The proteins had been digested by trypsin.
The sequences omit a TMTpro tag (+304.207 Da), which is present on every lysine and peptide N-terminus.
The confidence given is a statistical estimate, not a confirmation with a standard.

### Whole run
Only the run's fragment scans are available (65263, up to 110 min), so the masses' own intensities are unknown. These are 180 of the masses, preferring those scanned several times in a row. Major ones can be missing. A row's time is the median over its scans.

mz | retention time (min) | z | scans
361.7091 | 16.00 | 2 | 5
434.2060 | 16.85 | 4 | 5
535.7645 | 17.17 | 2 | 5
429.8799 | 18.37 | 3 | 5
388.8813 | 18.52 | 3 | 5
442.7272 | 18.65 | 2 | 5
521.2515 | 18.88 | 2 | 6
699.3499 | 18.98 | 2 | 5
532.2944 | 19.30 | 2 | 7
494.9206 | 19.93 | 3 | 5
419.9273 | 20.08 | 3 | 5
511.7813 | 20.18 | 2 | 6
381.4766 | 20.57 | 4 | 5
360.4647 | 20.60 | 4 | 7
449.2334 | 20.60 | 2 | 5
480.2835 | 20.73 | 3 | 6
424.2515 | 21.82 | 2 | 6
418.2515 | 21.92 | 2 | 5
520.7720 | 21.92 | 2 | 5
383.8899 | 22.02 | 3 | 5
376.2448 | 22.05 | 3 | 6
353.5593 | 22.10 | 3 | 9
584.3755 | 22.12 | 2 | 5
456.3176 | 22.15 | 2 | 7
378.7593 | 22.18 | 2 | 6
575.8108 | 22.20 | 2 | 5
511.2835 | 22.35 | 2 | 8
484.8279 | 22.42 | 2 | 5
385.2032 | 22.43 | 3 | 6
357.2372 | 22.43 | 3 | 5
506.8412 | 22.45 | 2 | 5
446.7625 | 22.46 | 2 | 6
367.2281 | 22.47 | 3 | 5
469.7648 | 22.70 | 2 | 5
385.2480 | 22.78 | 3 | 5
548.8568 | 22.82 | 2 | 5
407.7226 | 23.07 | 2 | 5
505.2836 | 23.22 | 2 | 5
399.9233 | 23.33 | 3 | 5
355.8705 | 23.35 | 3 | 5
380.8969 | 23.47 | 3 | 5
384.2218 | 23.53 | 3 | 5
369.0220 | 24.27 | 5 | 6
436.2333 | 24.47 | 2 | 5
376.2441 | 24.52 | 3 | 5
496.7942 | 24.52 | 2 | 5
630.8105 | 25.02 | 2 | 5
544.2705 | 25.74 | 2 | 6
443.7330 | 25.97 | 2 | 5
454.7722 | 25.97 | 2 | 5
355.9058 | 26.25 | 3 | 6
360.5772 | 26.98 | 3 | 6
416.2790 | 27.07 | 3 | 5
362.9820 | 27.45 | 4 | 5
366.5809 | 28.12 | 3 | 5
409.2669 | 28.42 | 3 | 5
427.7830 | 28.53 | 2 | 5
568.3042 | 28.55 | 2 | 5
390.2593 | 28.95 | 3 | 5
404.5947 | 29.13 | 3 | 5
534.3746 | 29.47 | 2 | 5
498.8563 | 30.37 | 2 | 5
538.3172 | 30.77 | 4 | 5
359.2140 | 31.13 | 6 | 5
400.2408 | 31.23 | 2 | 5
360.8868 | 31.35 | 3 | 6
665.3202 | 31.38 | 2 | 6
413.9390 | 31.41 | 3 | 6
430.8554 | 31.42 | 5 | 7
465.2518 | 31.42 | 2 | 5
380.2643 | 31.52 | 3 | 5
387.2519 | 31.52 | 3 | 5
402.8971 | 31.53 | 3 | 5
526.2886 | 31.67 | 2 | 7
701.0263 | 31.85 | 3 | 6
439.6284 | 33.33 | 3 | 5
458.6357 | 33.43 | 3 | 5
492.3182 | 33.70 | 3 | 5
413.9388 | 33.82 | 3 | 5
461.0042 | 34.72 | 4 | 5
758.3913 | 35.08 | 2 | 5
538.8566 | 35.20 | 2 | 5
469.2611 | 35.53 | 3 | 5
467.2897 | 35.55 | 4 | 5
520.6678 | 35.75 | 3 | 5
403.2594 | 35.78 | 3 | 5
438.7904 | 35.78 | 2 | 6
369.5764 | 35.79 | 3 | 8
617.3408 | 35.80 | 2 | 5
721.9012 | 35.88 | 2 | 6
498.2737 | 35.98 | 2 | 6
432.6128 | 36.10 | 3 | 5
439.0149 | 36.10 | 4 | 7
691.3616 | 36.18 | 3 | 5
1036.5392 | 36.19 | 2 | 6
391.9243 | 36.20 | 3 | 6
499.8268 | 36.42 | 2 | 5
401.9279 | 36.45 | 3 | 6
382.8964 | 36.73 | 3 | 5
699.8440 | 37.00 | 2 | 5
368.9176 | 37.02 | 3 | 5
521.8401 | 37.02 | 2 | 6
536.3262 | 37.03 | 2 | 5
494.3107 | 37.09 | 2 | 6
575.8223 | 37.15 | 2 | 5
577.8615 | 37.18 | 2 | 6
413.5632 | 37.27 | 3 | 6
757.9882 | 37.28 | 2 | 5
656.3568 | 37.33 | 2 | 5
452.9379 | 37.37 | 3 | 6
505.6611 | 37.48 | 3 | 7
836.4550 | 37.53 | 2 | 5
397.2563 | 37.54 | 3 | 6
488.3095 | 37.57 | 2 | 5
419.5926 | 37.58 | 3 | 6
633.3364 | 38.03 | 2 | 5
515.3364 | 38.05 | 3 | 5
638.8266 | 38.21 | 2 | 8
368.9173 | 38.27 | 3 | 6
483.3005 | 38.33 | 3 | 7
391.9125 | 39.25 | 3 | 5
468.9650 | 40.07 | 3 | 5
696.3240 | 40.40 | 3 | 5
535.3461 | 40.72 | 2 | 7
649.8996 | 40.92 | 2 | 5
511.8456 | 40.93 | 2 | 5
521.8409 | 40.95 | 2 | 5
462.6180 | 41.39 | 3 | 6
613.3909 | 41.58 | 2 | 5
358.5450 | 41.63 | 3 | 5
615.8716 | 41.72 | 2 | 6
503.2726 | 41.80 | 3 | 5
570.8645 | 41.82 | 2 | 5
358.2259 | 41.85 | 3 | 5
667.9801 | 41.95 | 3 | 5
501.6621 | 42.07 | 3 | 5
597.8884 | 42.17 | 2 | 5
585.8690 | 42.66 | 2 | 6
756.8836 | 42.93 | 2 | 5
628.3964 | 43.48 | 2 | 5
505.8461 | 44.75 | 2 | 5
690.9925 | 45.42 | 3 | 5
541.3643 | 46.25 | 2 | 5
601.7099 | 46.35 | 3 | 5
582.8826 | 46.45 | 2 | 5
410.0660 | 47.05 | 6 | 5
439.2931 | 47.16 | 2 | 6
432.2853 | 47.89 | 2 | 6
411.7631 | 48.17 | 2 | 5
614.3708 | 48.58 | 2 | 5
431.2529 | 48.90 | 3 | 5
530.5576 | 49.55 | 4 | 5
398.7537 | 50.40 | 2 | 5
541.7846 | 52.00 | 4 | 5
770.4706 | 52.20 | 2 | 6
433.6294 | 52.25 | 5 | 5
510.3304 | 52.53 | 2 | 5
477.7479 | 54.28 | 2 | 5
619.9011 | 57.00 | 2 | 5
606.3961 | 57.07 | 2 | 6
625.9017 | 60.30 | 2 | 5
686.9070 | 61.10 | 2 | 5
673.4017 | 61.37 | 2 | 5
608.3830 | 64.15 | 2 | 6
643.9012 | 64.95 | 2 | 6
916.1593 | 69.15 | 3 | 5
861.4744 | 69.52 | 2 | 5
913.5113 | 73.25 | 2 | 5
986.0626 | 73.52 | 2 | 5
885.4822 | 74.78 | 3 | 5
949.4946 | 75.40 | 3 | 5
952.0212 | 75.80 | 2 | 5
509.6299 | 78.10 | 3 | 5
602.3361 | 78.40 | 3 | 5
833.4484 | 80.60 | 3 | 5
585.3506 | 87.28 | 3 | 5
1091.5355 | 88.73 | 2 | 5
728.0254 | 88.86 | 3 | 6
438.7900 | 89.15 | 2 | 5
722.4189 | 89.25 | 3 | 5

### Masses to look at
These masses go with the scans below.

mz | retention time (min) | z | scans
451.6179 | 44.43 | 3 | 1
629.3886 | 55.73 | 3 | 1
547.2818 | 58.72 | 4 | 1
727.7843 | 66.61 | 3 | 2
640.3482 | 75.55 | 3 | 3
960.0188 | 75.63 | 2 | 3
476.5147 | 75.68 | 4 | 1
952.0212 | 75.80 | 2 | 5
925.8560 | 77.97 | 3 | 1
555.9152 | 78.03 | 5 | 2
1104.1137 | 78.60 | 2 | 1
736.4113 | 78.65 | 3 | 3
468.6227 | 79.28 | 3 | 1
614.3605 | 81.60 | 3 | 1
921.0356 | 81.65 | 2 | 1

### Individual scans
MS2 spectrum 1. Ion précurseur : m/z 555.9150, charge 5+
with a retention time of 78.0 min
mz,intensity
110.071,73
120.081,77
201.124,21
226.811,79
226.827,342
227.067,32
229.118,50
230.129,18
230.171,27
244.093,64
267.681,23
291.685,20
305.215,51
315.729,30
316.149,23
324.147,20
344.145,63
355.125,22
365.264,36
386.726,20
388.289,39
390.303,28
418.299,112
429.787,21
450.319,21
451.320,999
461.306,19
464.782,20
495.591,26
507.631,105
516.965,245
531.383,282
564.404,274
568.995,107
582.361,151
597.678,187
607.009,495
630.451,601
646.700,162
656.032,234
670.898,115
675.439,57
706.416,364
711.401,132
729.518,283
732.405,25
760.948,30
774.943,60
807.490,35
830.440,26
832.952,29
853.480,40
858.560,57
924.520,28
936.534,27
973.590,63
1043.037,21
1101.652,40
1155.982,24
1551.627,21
First choice: LRPGAELLEGAHVGNFVEMK
Confidence in the match: 0.99
Ion assignments: [(451.320, "y1"), (582.361, "y2"), (291.685, "y2²⁺"), (711.401, "y3"), (418.299, "b1"), (464.782, "b6²⁺"), (670.898, "b10²⁺"), (706.416, "b11²⁺"), (774.943, "b12²⁺"), (516.965, "b12³⁺"), (568.995, "b14³⁺"), (607.009, "b15³⁺"), (656.032, "b16³⁺"), (390.303, "a1"), (201.124, "VE-CO internal"), (229.118, "VE internal"), (110.071, "immonium H"), (120.081, "immonium F"), (305.215, "cleaved tag")]
Likely also present: ILVVEDQIK/3 at m/z 555.69, with b2 531.383, y2 564.404, b3 630.451, b4 729.518, y4 807.490, b5 858.560, y5 936.534, b6 973.590, b7 1101.652

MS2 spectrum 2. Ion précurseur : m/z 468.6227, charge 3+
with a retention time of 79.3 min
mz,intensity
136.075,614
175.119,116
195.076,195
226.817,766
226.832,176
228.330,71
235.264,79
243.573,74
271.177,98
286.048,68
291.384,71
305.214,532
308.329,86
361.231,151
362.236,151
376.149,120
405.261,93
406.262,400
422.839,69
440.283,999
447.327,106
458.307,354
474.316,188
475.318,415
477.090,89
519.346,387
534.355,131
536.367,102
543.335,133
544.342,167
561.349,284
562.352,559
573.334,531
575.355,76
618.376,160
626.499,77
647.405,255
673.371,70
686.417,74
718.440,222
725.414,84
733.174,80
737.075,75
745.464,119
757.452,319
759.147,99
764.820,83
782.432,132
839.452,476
First choice: TLQALDAVIR
Confidence in the match: 0.99
Ion assignments: [(175.119, "y1"), (458.307, "y4"), (573.334, "y5"), (686.417, "y6"), (757.452, "y7"), (406.262, "b1"), (519.346, "b2"), (647.405, "b3"), (718.440, "b4"), (271.177, "y2-NH3"), (305.214, "cleaved tag")]

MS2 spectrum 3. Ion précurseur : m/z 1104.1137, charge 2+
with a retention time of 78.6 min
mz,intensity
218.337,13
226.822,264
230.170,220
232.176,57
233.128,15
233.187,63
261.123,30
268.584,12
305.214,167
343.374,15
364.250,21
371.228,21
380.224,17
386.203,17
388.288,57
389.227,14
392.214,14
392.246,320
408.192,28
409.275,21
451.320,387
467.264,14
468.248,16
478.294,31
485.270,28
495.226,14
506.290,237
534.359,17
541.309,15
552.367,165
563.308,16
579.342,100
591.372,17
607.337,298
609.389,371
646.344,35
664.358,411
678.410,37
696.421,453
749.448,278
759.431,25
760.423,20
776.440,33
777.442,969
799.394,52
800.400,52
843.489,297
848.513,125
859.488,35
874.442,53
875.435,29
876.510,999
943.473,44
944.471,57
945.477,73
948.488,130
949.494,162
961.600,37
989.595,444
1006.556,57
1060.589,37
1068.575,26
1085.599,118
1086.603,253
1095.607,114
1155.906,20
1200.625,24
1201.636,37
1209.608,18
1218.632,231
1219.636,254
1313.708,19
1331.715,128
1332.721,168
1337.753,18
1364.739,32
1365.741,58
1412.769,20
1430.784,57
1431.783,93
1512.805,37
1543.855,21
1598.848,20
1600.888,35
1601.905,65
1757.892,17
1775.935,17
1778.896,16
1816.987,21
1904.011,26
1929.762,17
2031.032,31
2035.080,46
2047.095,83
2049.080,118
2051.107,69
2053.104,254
First choice: SNTGLVIDPYFSGTK
Confidence in the match: 0.99
Ion assignments: [(451.320, "y1"), (552.367, "y2"), (609.389, "y3"), (696.421, "y4"), (843.489, "y5"), (1006.556, "y6"), (1218.632, "y8"), (1331.715, "y9"), (1430.784, "y10"), (1543.855, "y11"), (1600.888, "y12"), (392.246, "b1"), (506.290, "b2"), (607.337, "b3"), (664.358, "b4"), (777.442, "b5"), (876.510, "b6"), (989.595, "b7"), (1364.739, "b10"), (1598.848, "b12"), (534.359, "y2-H2O"), (591.372, "y3-H2O"), (678.410, "y4-H2O"), (1085.599, "y7-H2O"), (1200.625, "y8-H2O"), (1313.708, "y9-H2O"), (1412.769, "y10-H2O"), (646.344, "b4-H2O"), (759.431, "b5-H2O"), (760.423, "b5-NH3"), (859.488, "b6-NH3"), (1086.603, "b8-H2O"), (364.250, "a1"), (478.294, "a2"), (579.342, "a3"), (749.448, "a5"), (848.513, "a6"), (961.600, "a7"), (1095.607, "precursor-NH3²⁺"), (233.128, "PY-CO internal"), (261.123, "PY internal"), (371.228, "TGLV internal"), (386.203, "NTGL internal"), (408.192, "PYF internal"), (495.226, "PYFS internal"), (305.214, "cleaved tag"), (1219.636, "y8 iso1"), (1332.721, "y9 iso1"), (1431.783, "y10 iso1")]

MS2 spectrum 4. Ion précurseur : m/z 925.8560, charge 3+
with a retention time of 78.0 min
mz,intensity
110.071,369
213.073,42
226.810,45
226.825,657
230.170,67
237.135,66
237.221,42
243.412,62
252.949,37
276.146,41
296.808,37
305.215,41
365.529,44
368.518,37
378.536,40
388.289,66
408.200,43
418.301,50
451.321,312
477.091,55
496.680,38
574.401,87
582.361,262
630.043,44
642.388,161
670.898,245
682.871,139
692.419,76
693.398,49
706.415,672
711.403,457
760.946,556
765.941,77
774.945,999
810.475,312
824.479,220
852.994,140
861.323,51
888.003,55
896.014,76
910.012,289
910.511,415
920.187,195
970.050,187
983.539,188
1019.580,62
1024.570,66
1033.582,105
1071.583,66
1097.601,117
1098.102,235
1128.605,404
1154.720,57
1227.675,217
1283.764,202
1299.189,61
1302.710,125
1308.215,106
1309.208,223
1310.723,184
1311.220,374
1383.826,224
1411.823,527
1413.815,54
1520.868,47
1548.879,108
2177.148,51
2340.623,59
Same neutral mass as scan 1, at another charge and at about the same time. The peaks in common include that scan's b1, b10²⁺, b11²⁺, b12²⁺, y1, y2 and y3.
First choice: LRPGAELLEGAHVGNFVEMK
Confidence in the match: 0.99
Ion assignments: [(451.321, "y1"), (582.361, "y2"), (711.403, "y3"), (810.475, "y4"), (1071.583, "y6"), (1128.605, "y7"), (1227.675, "y8"), (682.871, "y9²⁺"), (418.301, "b1"), (574.401, "b2"), (1154.720, "b8"), (1283.764, "b9"), (642.388, "b9²⁺"), (670.898, "b10²⁺"), (1411.823, "b11"), (706.415, "b11²⁺"), (1548.879, "b12"), (774.945, "b12²⁺"), (824.479, "b13²⁺"), (852.994, "b14²⁺"), (910.012, "b15²⁺"), (983.539, "b16²⁺"), (1097.601, "b18²⁺"), (693.398, "y3-H2O"), (765.941, "b12-H2O²⁺"), (1024.570, "b17-NH3²⁺"), (1383.826, "a11"), (920.187, "precursor-NH3³⁺"), (237.135, "HV internal"), (408.200, "HVGN internal"), (110.071, "immonium H"), (305.215, "cleaved tag"), (910.511, "b15²⁺ iso1"), (1098.102, "b18²⁺ iso1")]

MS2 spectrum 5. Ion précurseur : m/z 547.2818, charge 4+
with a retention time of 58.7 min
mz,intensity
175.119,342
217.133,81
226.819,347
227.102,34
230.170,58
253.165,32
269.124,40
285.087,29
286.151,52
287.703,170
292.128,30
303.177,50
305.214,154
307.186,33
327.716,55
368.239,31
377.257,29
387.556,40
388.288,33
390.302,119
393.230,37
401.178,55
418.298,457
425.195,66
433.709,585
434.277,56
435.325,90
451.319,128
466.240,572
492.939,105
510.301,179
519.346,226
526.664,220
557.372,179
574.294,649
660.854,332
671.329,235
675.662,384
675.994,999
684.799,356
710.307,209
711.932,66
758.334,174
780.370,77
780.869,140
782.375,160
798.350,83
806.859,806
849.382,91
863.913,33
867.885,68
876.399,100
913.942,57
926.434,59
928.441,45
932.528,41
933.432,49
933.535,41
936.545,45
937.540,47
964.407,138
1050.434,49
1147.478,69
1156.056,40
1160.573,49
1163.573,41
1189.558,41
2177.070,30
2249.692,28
First choice: LRPFSNWDREDYQR
Confidence in the match: 0.99
Ion assignments: [(175.119, "y1"), (303.177, "y2"), (466.240, "y3"), (710.307, "y5"), (433.709, "y6²⁺"), (684.799, "y10²⁺"), (758.334, "y11²⁺"), (806.859, "y12²⁺"), (418.298, "b1"), (287.703, "b2²⁺"), (510.301, "b6²⁺"), (660.854, "b8²⁺"), (492.939, "b9³⁺"), (574.294, "b11³⁺"), (671.329, "b13³⁺"), (286.151, "y2-NH3"), (849.382, "y6-NH3"), (425.195, "y6-NH3²⁺"), (964.407, "y7-NH3"), (798.350, "y12-NH3²⁺"), (876.399, "y13-NH3²⁺"), (557.372, "b2-NH3"), (327.716, "b3-NH3²⁺"), (390.302, "a1"), (292.128, "YQ internal"), (401.178, "DRE internal"), (305.214, "cleaved tag")]

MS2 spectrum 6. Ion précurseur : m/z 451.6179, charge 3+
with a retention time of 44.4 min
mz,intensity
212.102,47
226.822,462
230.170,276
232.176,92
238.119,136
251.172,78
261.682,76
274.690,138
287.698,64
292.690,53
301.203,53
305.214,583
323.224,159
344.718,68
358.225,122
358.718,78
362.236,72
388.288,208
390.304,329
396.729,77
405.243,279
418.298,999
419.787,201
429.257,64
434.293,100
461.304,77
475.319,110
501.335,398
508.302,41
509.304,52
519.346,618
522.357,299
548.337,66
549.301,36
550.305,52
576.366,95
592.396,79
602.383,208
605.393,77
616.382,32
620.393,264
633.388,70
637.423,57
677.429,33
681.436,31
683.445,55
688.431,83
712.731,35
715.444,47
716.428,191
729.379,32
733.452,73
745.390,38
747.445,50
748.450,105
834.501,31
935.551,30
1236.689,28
First choice: ITTQT(-18.01)AK
Confidence in the match: 0.90
Ion assignments: [(522.357, "y2"), (261.682, "y2²⁺"), (605.393, "y3"), (733.452, "y4"), (834.501, "y5"), (935.551, "y6"), (418.298, "b1"), (519.346, "b2"), (620.393, "b3"), (748.450, "b4"), (434.293, "y1-NH3"), (715.444, "y4-H2O"), (716.428, "y4-NH3"), (358.225, "y4-H2O²⁺"), (358.718, "y4-NH3²⁺"), (501.335, "b2-H2O"), (602.383, "b3-H2O"), (390.304, "a1"), (592.396, "a3"), (212.102, "QT(-18.01) internal"), (305.214, "cleaved tag")]

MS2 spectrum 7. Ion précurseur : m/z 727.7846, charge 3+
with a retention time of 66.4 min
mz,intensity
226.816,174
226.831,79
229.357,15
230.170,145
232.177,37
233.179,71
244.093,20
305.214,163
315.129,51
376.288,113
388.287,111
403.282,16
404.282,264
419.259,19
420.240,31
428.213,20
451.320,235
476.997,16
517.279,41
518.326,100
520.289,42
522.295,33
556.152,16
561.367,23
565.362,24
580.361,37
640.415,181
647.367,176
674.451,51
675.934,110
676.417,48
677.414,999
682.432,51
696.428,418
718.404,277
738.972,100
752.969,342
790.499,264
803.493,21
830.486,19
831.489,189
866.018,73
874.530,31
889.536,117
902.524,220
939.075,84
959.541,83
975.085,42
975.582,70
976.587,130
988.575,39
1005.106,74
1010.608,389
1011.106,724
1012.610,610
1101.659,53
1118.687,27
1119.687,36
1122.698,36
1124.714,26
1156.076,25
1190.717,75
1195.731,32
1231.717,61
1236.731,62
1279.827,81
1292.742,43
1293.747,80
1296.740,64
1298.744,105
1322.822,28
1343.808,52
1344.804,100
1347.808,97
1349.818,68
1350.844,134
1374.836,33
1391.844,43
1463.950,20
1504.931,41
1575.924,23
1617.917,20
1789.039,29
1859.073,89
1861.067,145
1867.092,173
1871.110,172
First choice: VNEALAGKLPEK
Confidence in the match: 0.99
Ion assignments: [(451.320, "y1"), (580.361, "y2"), (677.414, "y3"), (790.499, "y4"), (1279.827, "y6"), (640.415, "y6²⁺"), (675.934, "y7²⁺"), (1463.950, "y8"), (889.536, "y11²⁺"), (404.282, "b1"), (518.326, "b2"), (647.367, "b3"), (718.404, "b4"), (831.489, "b5"), (902.524, "b6"), (959.541, "b7"), (1391.844, "b8"), (696.428, "b8²⁺"), (1504.931, "b9"), (752.969, "b9²⁺"), (866.018, "b11²⁺"), (376.288, "a1"), (803.493, "a5"), (874.530, "a6"), (244.093, "NE internal"), (315.129, "NEA internal"), (428.213, "NEAL internal"), (561.367, "AGK internal"), (674.451, "LAGK internal"), (305.214, "cleaved tag")]

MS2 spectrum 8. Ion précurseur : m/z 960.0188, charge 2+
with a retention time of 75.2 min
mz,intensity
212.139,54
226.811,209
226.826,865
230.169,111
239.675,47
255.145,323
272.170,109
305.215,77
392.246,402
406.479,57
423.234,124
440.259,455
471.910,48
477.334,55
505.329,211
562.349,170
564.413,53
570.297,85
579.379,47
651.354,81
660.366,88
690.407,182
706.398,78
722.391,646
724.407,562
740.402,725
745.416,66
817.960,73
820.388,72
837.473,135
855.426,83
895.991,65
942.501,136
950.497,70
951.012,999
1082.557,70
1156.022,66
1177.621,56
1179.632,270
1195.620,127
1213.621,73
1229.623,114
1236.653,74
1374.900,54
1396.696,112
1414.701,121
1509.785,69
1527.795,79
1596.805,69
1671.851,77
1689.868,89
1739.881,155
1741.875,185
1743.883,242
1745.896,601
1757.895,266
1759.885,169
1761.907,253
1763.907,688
First choice: none found

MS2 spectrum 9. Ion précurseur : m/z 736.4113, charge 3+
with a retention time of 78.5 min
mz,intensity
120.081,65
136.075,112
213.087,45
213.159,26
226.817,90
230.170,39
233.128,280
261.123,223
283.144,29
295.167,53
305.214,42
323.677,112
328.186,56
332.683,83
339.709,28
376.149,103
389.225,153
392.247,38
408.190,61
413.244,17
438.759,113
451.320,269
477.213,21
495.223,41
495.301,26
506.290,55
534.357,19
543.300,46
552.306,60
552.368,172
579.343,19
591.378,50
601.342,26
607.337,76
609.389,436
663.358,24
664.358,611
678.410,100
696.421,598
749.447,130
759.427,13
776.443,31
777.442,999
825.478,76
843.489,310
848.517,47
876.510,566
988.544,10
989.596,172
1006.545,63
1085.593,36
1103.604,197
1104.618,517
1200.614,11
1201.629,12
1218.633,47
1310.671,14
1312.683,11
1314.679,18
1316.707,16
Same neutral mass as scan 3, in a different charge state and at about the same time. The peaks in common include scan 3's b7, y1, y2, y3, y4, y5, y6 and y8.
First choice: SNTGLVIDPYFSGTK
Confidence in the match: 0.99
Ion assignments: [(451.320, "y1"), (552.368, "y2"), (609.389, "y3"), (696.421, "y4"), (843.489, "y5"), (1006.545, "y6"), (1103.604, "y7"), (552.306, "y7²⁺"), (1218.633, "y8"), (392.247, "b1"), (506.290, "b2"), (607.337, "b3"), (664.358, "b4"), (777.442, "b5"), (876.510, "b6"), (989.596, "b7"), (1104.618, "b8"), (534.357, "y2-H2O"), (591.378, "y3-H2O"), (678.410, "y4-H2O"), (339.709, "y4-H2O²⁺"), (825.478, "y5-H2O"), (413.244, "y5-H2O²⁺"), (988.544, "y6-H2O"), (1085.593, "y7-H2O"), (543.300, "y7-H2O²⁺"), (1200.614, "y8-H2O"), (1314.679, "y9-NH3"), (759.427, "b5-H2O"), (579.343, "a3"), (749.447, "a5"), (848.517, "a6"), (213.087, "DP internal"), (213.159, "LV internal"), (233.128, "PY-CO internal"), (261.123, "PY internal"), (328.186, "VID internal"), (376.149, "DPY internal"), (408.190, "PYF internal"), (495.223, "PYFS internal"), (120.081, "immonium F"), (136.075, "immonium Y"), (305.214, "cleaved tag")]

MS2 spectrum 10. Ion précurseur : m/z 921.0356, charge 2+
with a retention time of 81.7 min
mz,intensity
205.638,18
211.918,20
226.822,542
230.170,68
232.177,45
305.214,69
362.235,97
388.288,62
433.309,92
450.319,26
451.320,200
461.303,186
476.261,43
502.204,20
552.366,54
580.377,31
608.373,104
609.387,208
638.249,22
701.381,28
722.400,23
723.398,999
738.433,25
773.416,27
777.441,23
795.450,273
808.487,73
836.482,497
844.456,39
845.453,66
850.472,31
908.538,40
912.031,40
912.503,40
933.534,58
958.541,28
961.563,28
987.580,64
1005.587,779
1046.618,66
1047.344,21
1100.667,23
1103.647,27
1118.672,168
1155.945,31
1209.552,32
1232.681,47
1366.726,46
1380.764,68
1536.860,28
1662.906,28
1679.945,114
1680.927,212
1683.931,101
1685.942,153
First choice: GVFDIPIGEGTK
Confidence in the match: 0.99
Ion assignments: [(451.320, "y1"), (552.366, "y2"), (609.387, "y3"), (738.433, "y4"), (795.450, "y5"), (908.538, "y6"), (1005.587, "y7"), (1118.672, "y8"), (1380.764, "y10"), (362.235, "b1"), (461.303, "b2"), (608.373, "b3"), (723.398, "b4"), (836.482, "b5"), (933.534, "b6"), (1046.618, "b7"), (1103.647, "b8"), (1232.681, "b9"), (777.441, "y5-H2O"), (987.580, "y7-H2O"), (1100.667, "y8-H2O"), (433.309, "a2"), (580.377, "a3"), (808.487, "a5"), (912.031, "precursor-H2O²⁺"), (305.214, "cleaved tag")]

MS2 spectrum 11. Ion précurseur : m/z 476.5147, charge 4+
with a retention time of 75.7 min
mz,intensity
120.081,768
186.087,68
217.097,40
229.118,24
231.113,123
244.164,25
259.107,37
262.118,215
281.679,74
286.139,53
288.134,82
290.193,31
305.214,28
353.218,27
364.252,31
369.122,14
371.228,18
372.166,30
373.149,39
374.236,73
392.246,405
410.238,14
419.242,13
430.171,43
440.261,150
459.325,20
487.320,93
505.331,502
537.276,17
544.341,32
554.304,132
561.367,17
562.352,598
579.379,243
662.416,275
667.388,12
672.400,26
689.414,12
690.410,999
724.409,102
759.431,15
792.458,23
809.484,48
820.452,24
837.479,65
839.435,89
First choice: SLGQFNLDGINPAPR
Confidence in the match: 0.99
Ion assignments: [(440.261, "y4"), (554.304, "y5"), (667.388, "y6"), (724.409, "y7"), (839.435, "y8"), (392.246, "b1"), (505.331, "b2"), (562.352, "b3"), (690.410, "b4"), (837.479, "b5"), (537.276, "y5-NH3"), (487.320, "b2-H2O"), (544.341, "b3-H2O"), (672.400, "b4-H2O"), (820.452, "b5-NH3"), (364.252, "a1"), (662.416, "a4"), (809.484, "a5"), (186.087, "GQ internal"), (229.118, "LD internal"), (262.118, "FN internal"), (286.139, "LDG internal"), (120.081, "immonium F"), (305.214, "cleaved tag")]

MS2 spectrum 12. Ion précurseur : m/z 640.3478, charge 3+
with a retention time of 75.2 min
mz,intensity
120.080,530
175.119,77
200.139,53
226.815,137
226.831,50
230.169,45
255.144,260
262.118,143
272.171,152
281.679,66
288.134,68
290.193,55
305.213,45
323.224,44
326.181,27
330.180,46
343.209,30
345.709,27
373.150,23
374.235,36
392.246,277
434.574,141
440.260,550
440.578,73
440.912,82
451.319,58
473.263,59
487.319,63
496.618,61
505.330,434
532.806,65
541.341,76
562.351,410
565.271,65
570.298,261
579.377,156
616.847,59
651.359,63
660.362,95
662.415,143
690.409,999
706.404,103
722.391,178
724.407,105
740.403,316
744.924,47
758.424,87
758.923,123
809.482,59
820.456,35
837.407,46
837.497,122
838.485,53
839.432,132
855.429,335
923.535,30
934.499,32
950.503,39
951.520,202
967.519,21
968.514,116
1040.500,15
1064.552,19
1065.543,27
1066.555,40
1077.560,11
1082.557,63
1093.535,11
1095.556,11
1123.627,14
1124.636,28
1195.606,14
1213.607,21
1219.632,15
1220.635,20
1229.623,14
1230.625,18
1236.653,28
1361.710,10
First choice: no peptide assigned

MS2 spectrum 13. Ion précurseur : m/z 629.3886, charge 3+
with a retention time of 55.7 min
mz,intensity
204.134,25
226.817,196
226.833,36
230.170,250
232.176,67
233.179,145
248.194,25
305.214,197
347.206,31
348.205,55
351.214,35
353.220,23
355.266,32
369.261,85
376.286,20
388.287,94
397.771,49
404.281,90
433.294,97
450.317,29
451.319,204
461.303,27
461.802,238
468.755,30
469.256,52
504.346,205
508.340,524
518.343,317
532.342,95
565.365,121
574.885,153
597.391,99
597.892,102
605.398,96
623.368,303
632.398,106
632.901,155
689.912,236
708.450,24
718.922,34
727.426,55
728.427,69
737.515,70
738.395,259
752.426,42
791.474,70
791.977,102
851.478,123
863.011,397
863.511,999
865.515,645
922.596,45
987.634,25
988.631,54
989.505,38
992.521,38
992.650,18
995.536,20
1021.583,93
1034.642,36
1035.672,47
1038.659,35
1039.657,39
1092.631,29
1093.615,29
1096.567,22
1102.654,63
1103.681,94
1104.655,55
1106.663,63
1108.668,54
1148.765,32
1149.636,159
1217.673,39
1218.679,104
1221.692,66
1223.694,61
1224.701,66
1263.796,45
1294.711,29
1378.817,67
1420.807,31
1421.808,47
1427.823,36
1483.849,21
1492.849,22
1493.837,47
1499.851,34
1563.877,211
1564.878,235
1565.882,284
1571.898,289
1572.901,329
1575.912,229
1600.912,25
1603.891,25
First choice: KGAGLLDDGK
Confidence in the match: 0.99
Ion assignments: [(451.319, "y1"), (508.340, "y2"), (623.368, "y3"), (738.395, "y4"), (851.478, "y5"), (1021.583, "y7"), (1149.636, "y9"), (737.515, "b1"), (369.261, "b1²⁺"), (397.771, "b2²⁺"), (433.294, "b3²⁺"), (922.596, "b4"), (461.802, "b4²⁺"), (1035.672, "b5"), (518.343, "b5²⁺"), (1148.765, "b6"), (574.885, "b6²⁺"), (1263.796, "b7"), (632.398, "b7²⁺"), (1378.817, "b8"), (689.912, "b8²⁺"), (305.214, "cleaved tag"), (632.901, "b7²⁺ iso1")]

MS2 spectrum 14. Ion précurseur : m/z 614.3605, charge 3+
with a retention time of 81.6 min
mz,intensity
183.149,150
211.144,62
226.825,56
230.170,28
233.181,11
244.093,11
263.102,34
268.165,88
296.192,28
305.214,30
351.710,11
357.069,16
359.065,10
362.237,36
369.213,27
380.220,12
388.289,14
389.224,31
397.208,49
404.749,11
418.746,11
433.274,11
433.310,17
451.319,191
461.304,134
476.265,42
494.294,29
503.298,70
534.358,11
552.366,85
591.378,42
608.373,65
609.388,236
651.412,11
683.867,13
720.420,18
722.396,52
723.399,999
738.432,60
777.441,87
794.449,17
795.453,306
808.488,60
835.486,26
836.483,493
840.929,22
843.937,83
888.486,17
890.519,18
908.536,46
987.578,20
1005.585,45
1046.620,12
Same neutral mass as scan 10, at another charge and at about the same time. The peaks in common include that scan's b7, y1, y2, y3, y4, y5, y6 and y7.
First choice: GVFDIPIGEGTK
Confidence in the match: 0.99
Ion assignments: [(451.319, "y1"), (552.366, "y2"), (609.388, "y3"), (738.432, "y4"), (795.453, "y5"), (908.536, "y6"), (1005.585, "y7"), (503.298, "y7²⁺"), (362.237, "b1"), (461.304, "b2"), (608.373, "b3"), (723.399, "b4"), (836.483, "b5"), (1046.620, "b7"), (534.358, "y2-H2O"), (591.378, "y3-H2O"), (296.192, "y3-H2O²⁺"), (720.420, "y4-H2O"), (777.441, "y5-H2O"), (389.224, "y5-H2O²⁺"), (890.519, "y6-H2O"), (987.578, "y7-H2O"), (494.294, "y7-H2O²⁺"), (433.310, "a2"), (808.488, "a5"), (183.149, "IP-CO internal"), (211.144, "IP internal"), (244.093, "GEG internal"), (263.102, "FD internal"), (268.165, "PIG internal"), (397.208, "PIGE internal"), (305.214, "cleaved tag")]

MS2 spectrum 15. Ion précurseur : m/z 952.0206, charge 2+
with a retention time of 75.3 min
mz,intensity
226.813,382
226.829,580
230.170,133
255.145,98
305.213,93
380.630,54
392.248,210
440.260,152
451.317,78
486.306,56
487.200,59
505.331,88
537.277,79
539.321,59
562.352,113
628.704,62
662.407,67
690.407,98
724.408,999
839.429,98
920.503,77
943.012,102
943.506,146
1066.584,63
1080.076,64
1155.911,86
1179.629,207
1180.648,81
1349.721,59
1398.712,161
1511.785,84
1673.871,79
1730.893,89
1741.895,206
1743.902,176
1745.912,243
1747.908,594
Same neutral mass as scan 11, in a different charge state and at about the same time. Shared peaks include scan 11's b1, b2, b3, b4, y4, y7 and y8.
First choice: SLGQFNLDGINPAPR
Confidence in the match: 0.99
Ion assignments: [(440.260, "y4"), (724.408, "y7"), (839.429, "y8"), (1398.712, "y13"), (1511.785, "y14"), (392.248, "b1"), (505.331, "b2"), (562.352, "b3"), (690.407, "b4"), (1179.629, "b8"), (1349.721, "b10"), (255.145, "y2-NH3"), (537.277, "y5-NH3"), (943.012, "precursor-H2O²⁺"), (943.506, "precursor-NH3²⁺"), (305.213, "cleaved tag")]

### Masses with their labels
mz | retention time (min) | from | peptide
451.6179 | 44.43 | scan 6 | ITTQT(-18.01)AK
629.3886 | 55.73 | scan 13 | KGAGLLDDGK
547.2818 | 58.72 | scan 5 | LRPFSNWDREDYQR
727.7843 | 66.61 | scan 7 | VNEALAGKLPEK
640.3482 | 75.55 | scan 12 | unassigned
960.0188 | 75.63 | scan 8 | unassigned
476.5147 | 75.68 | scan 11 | SLGQFNLDGINPAPR
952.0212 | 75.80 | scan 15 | SLGQFNLDGINPAPR
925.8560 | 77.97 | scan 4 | LRPGAELLEGAHVGNFVEMK
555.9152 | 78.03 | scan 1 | LRPGAELLEGAHVGNFVEMK
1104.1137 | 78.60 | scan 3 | SNTGLVIDPYFSGTK
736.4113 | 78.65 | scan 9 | SNTGLVIDPYFSGTK
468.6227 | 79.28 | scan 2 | TLQALDAVIR
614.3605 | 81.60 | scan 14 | GVFDIPIGEGTK
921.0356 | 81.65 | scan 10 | GVFDIPIGEGTK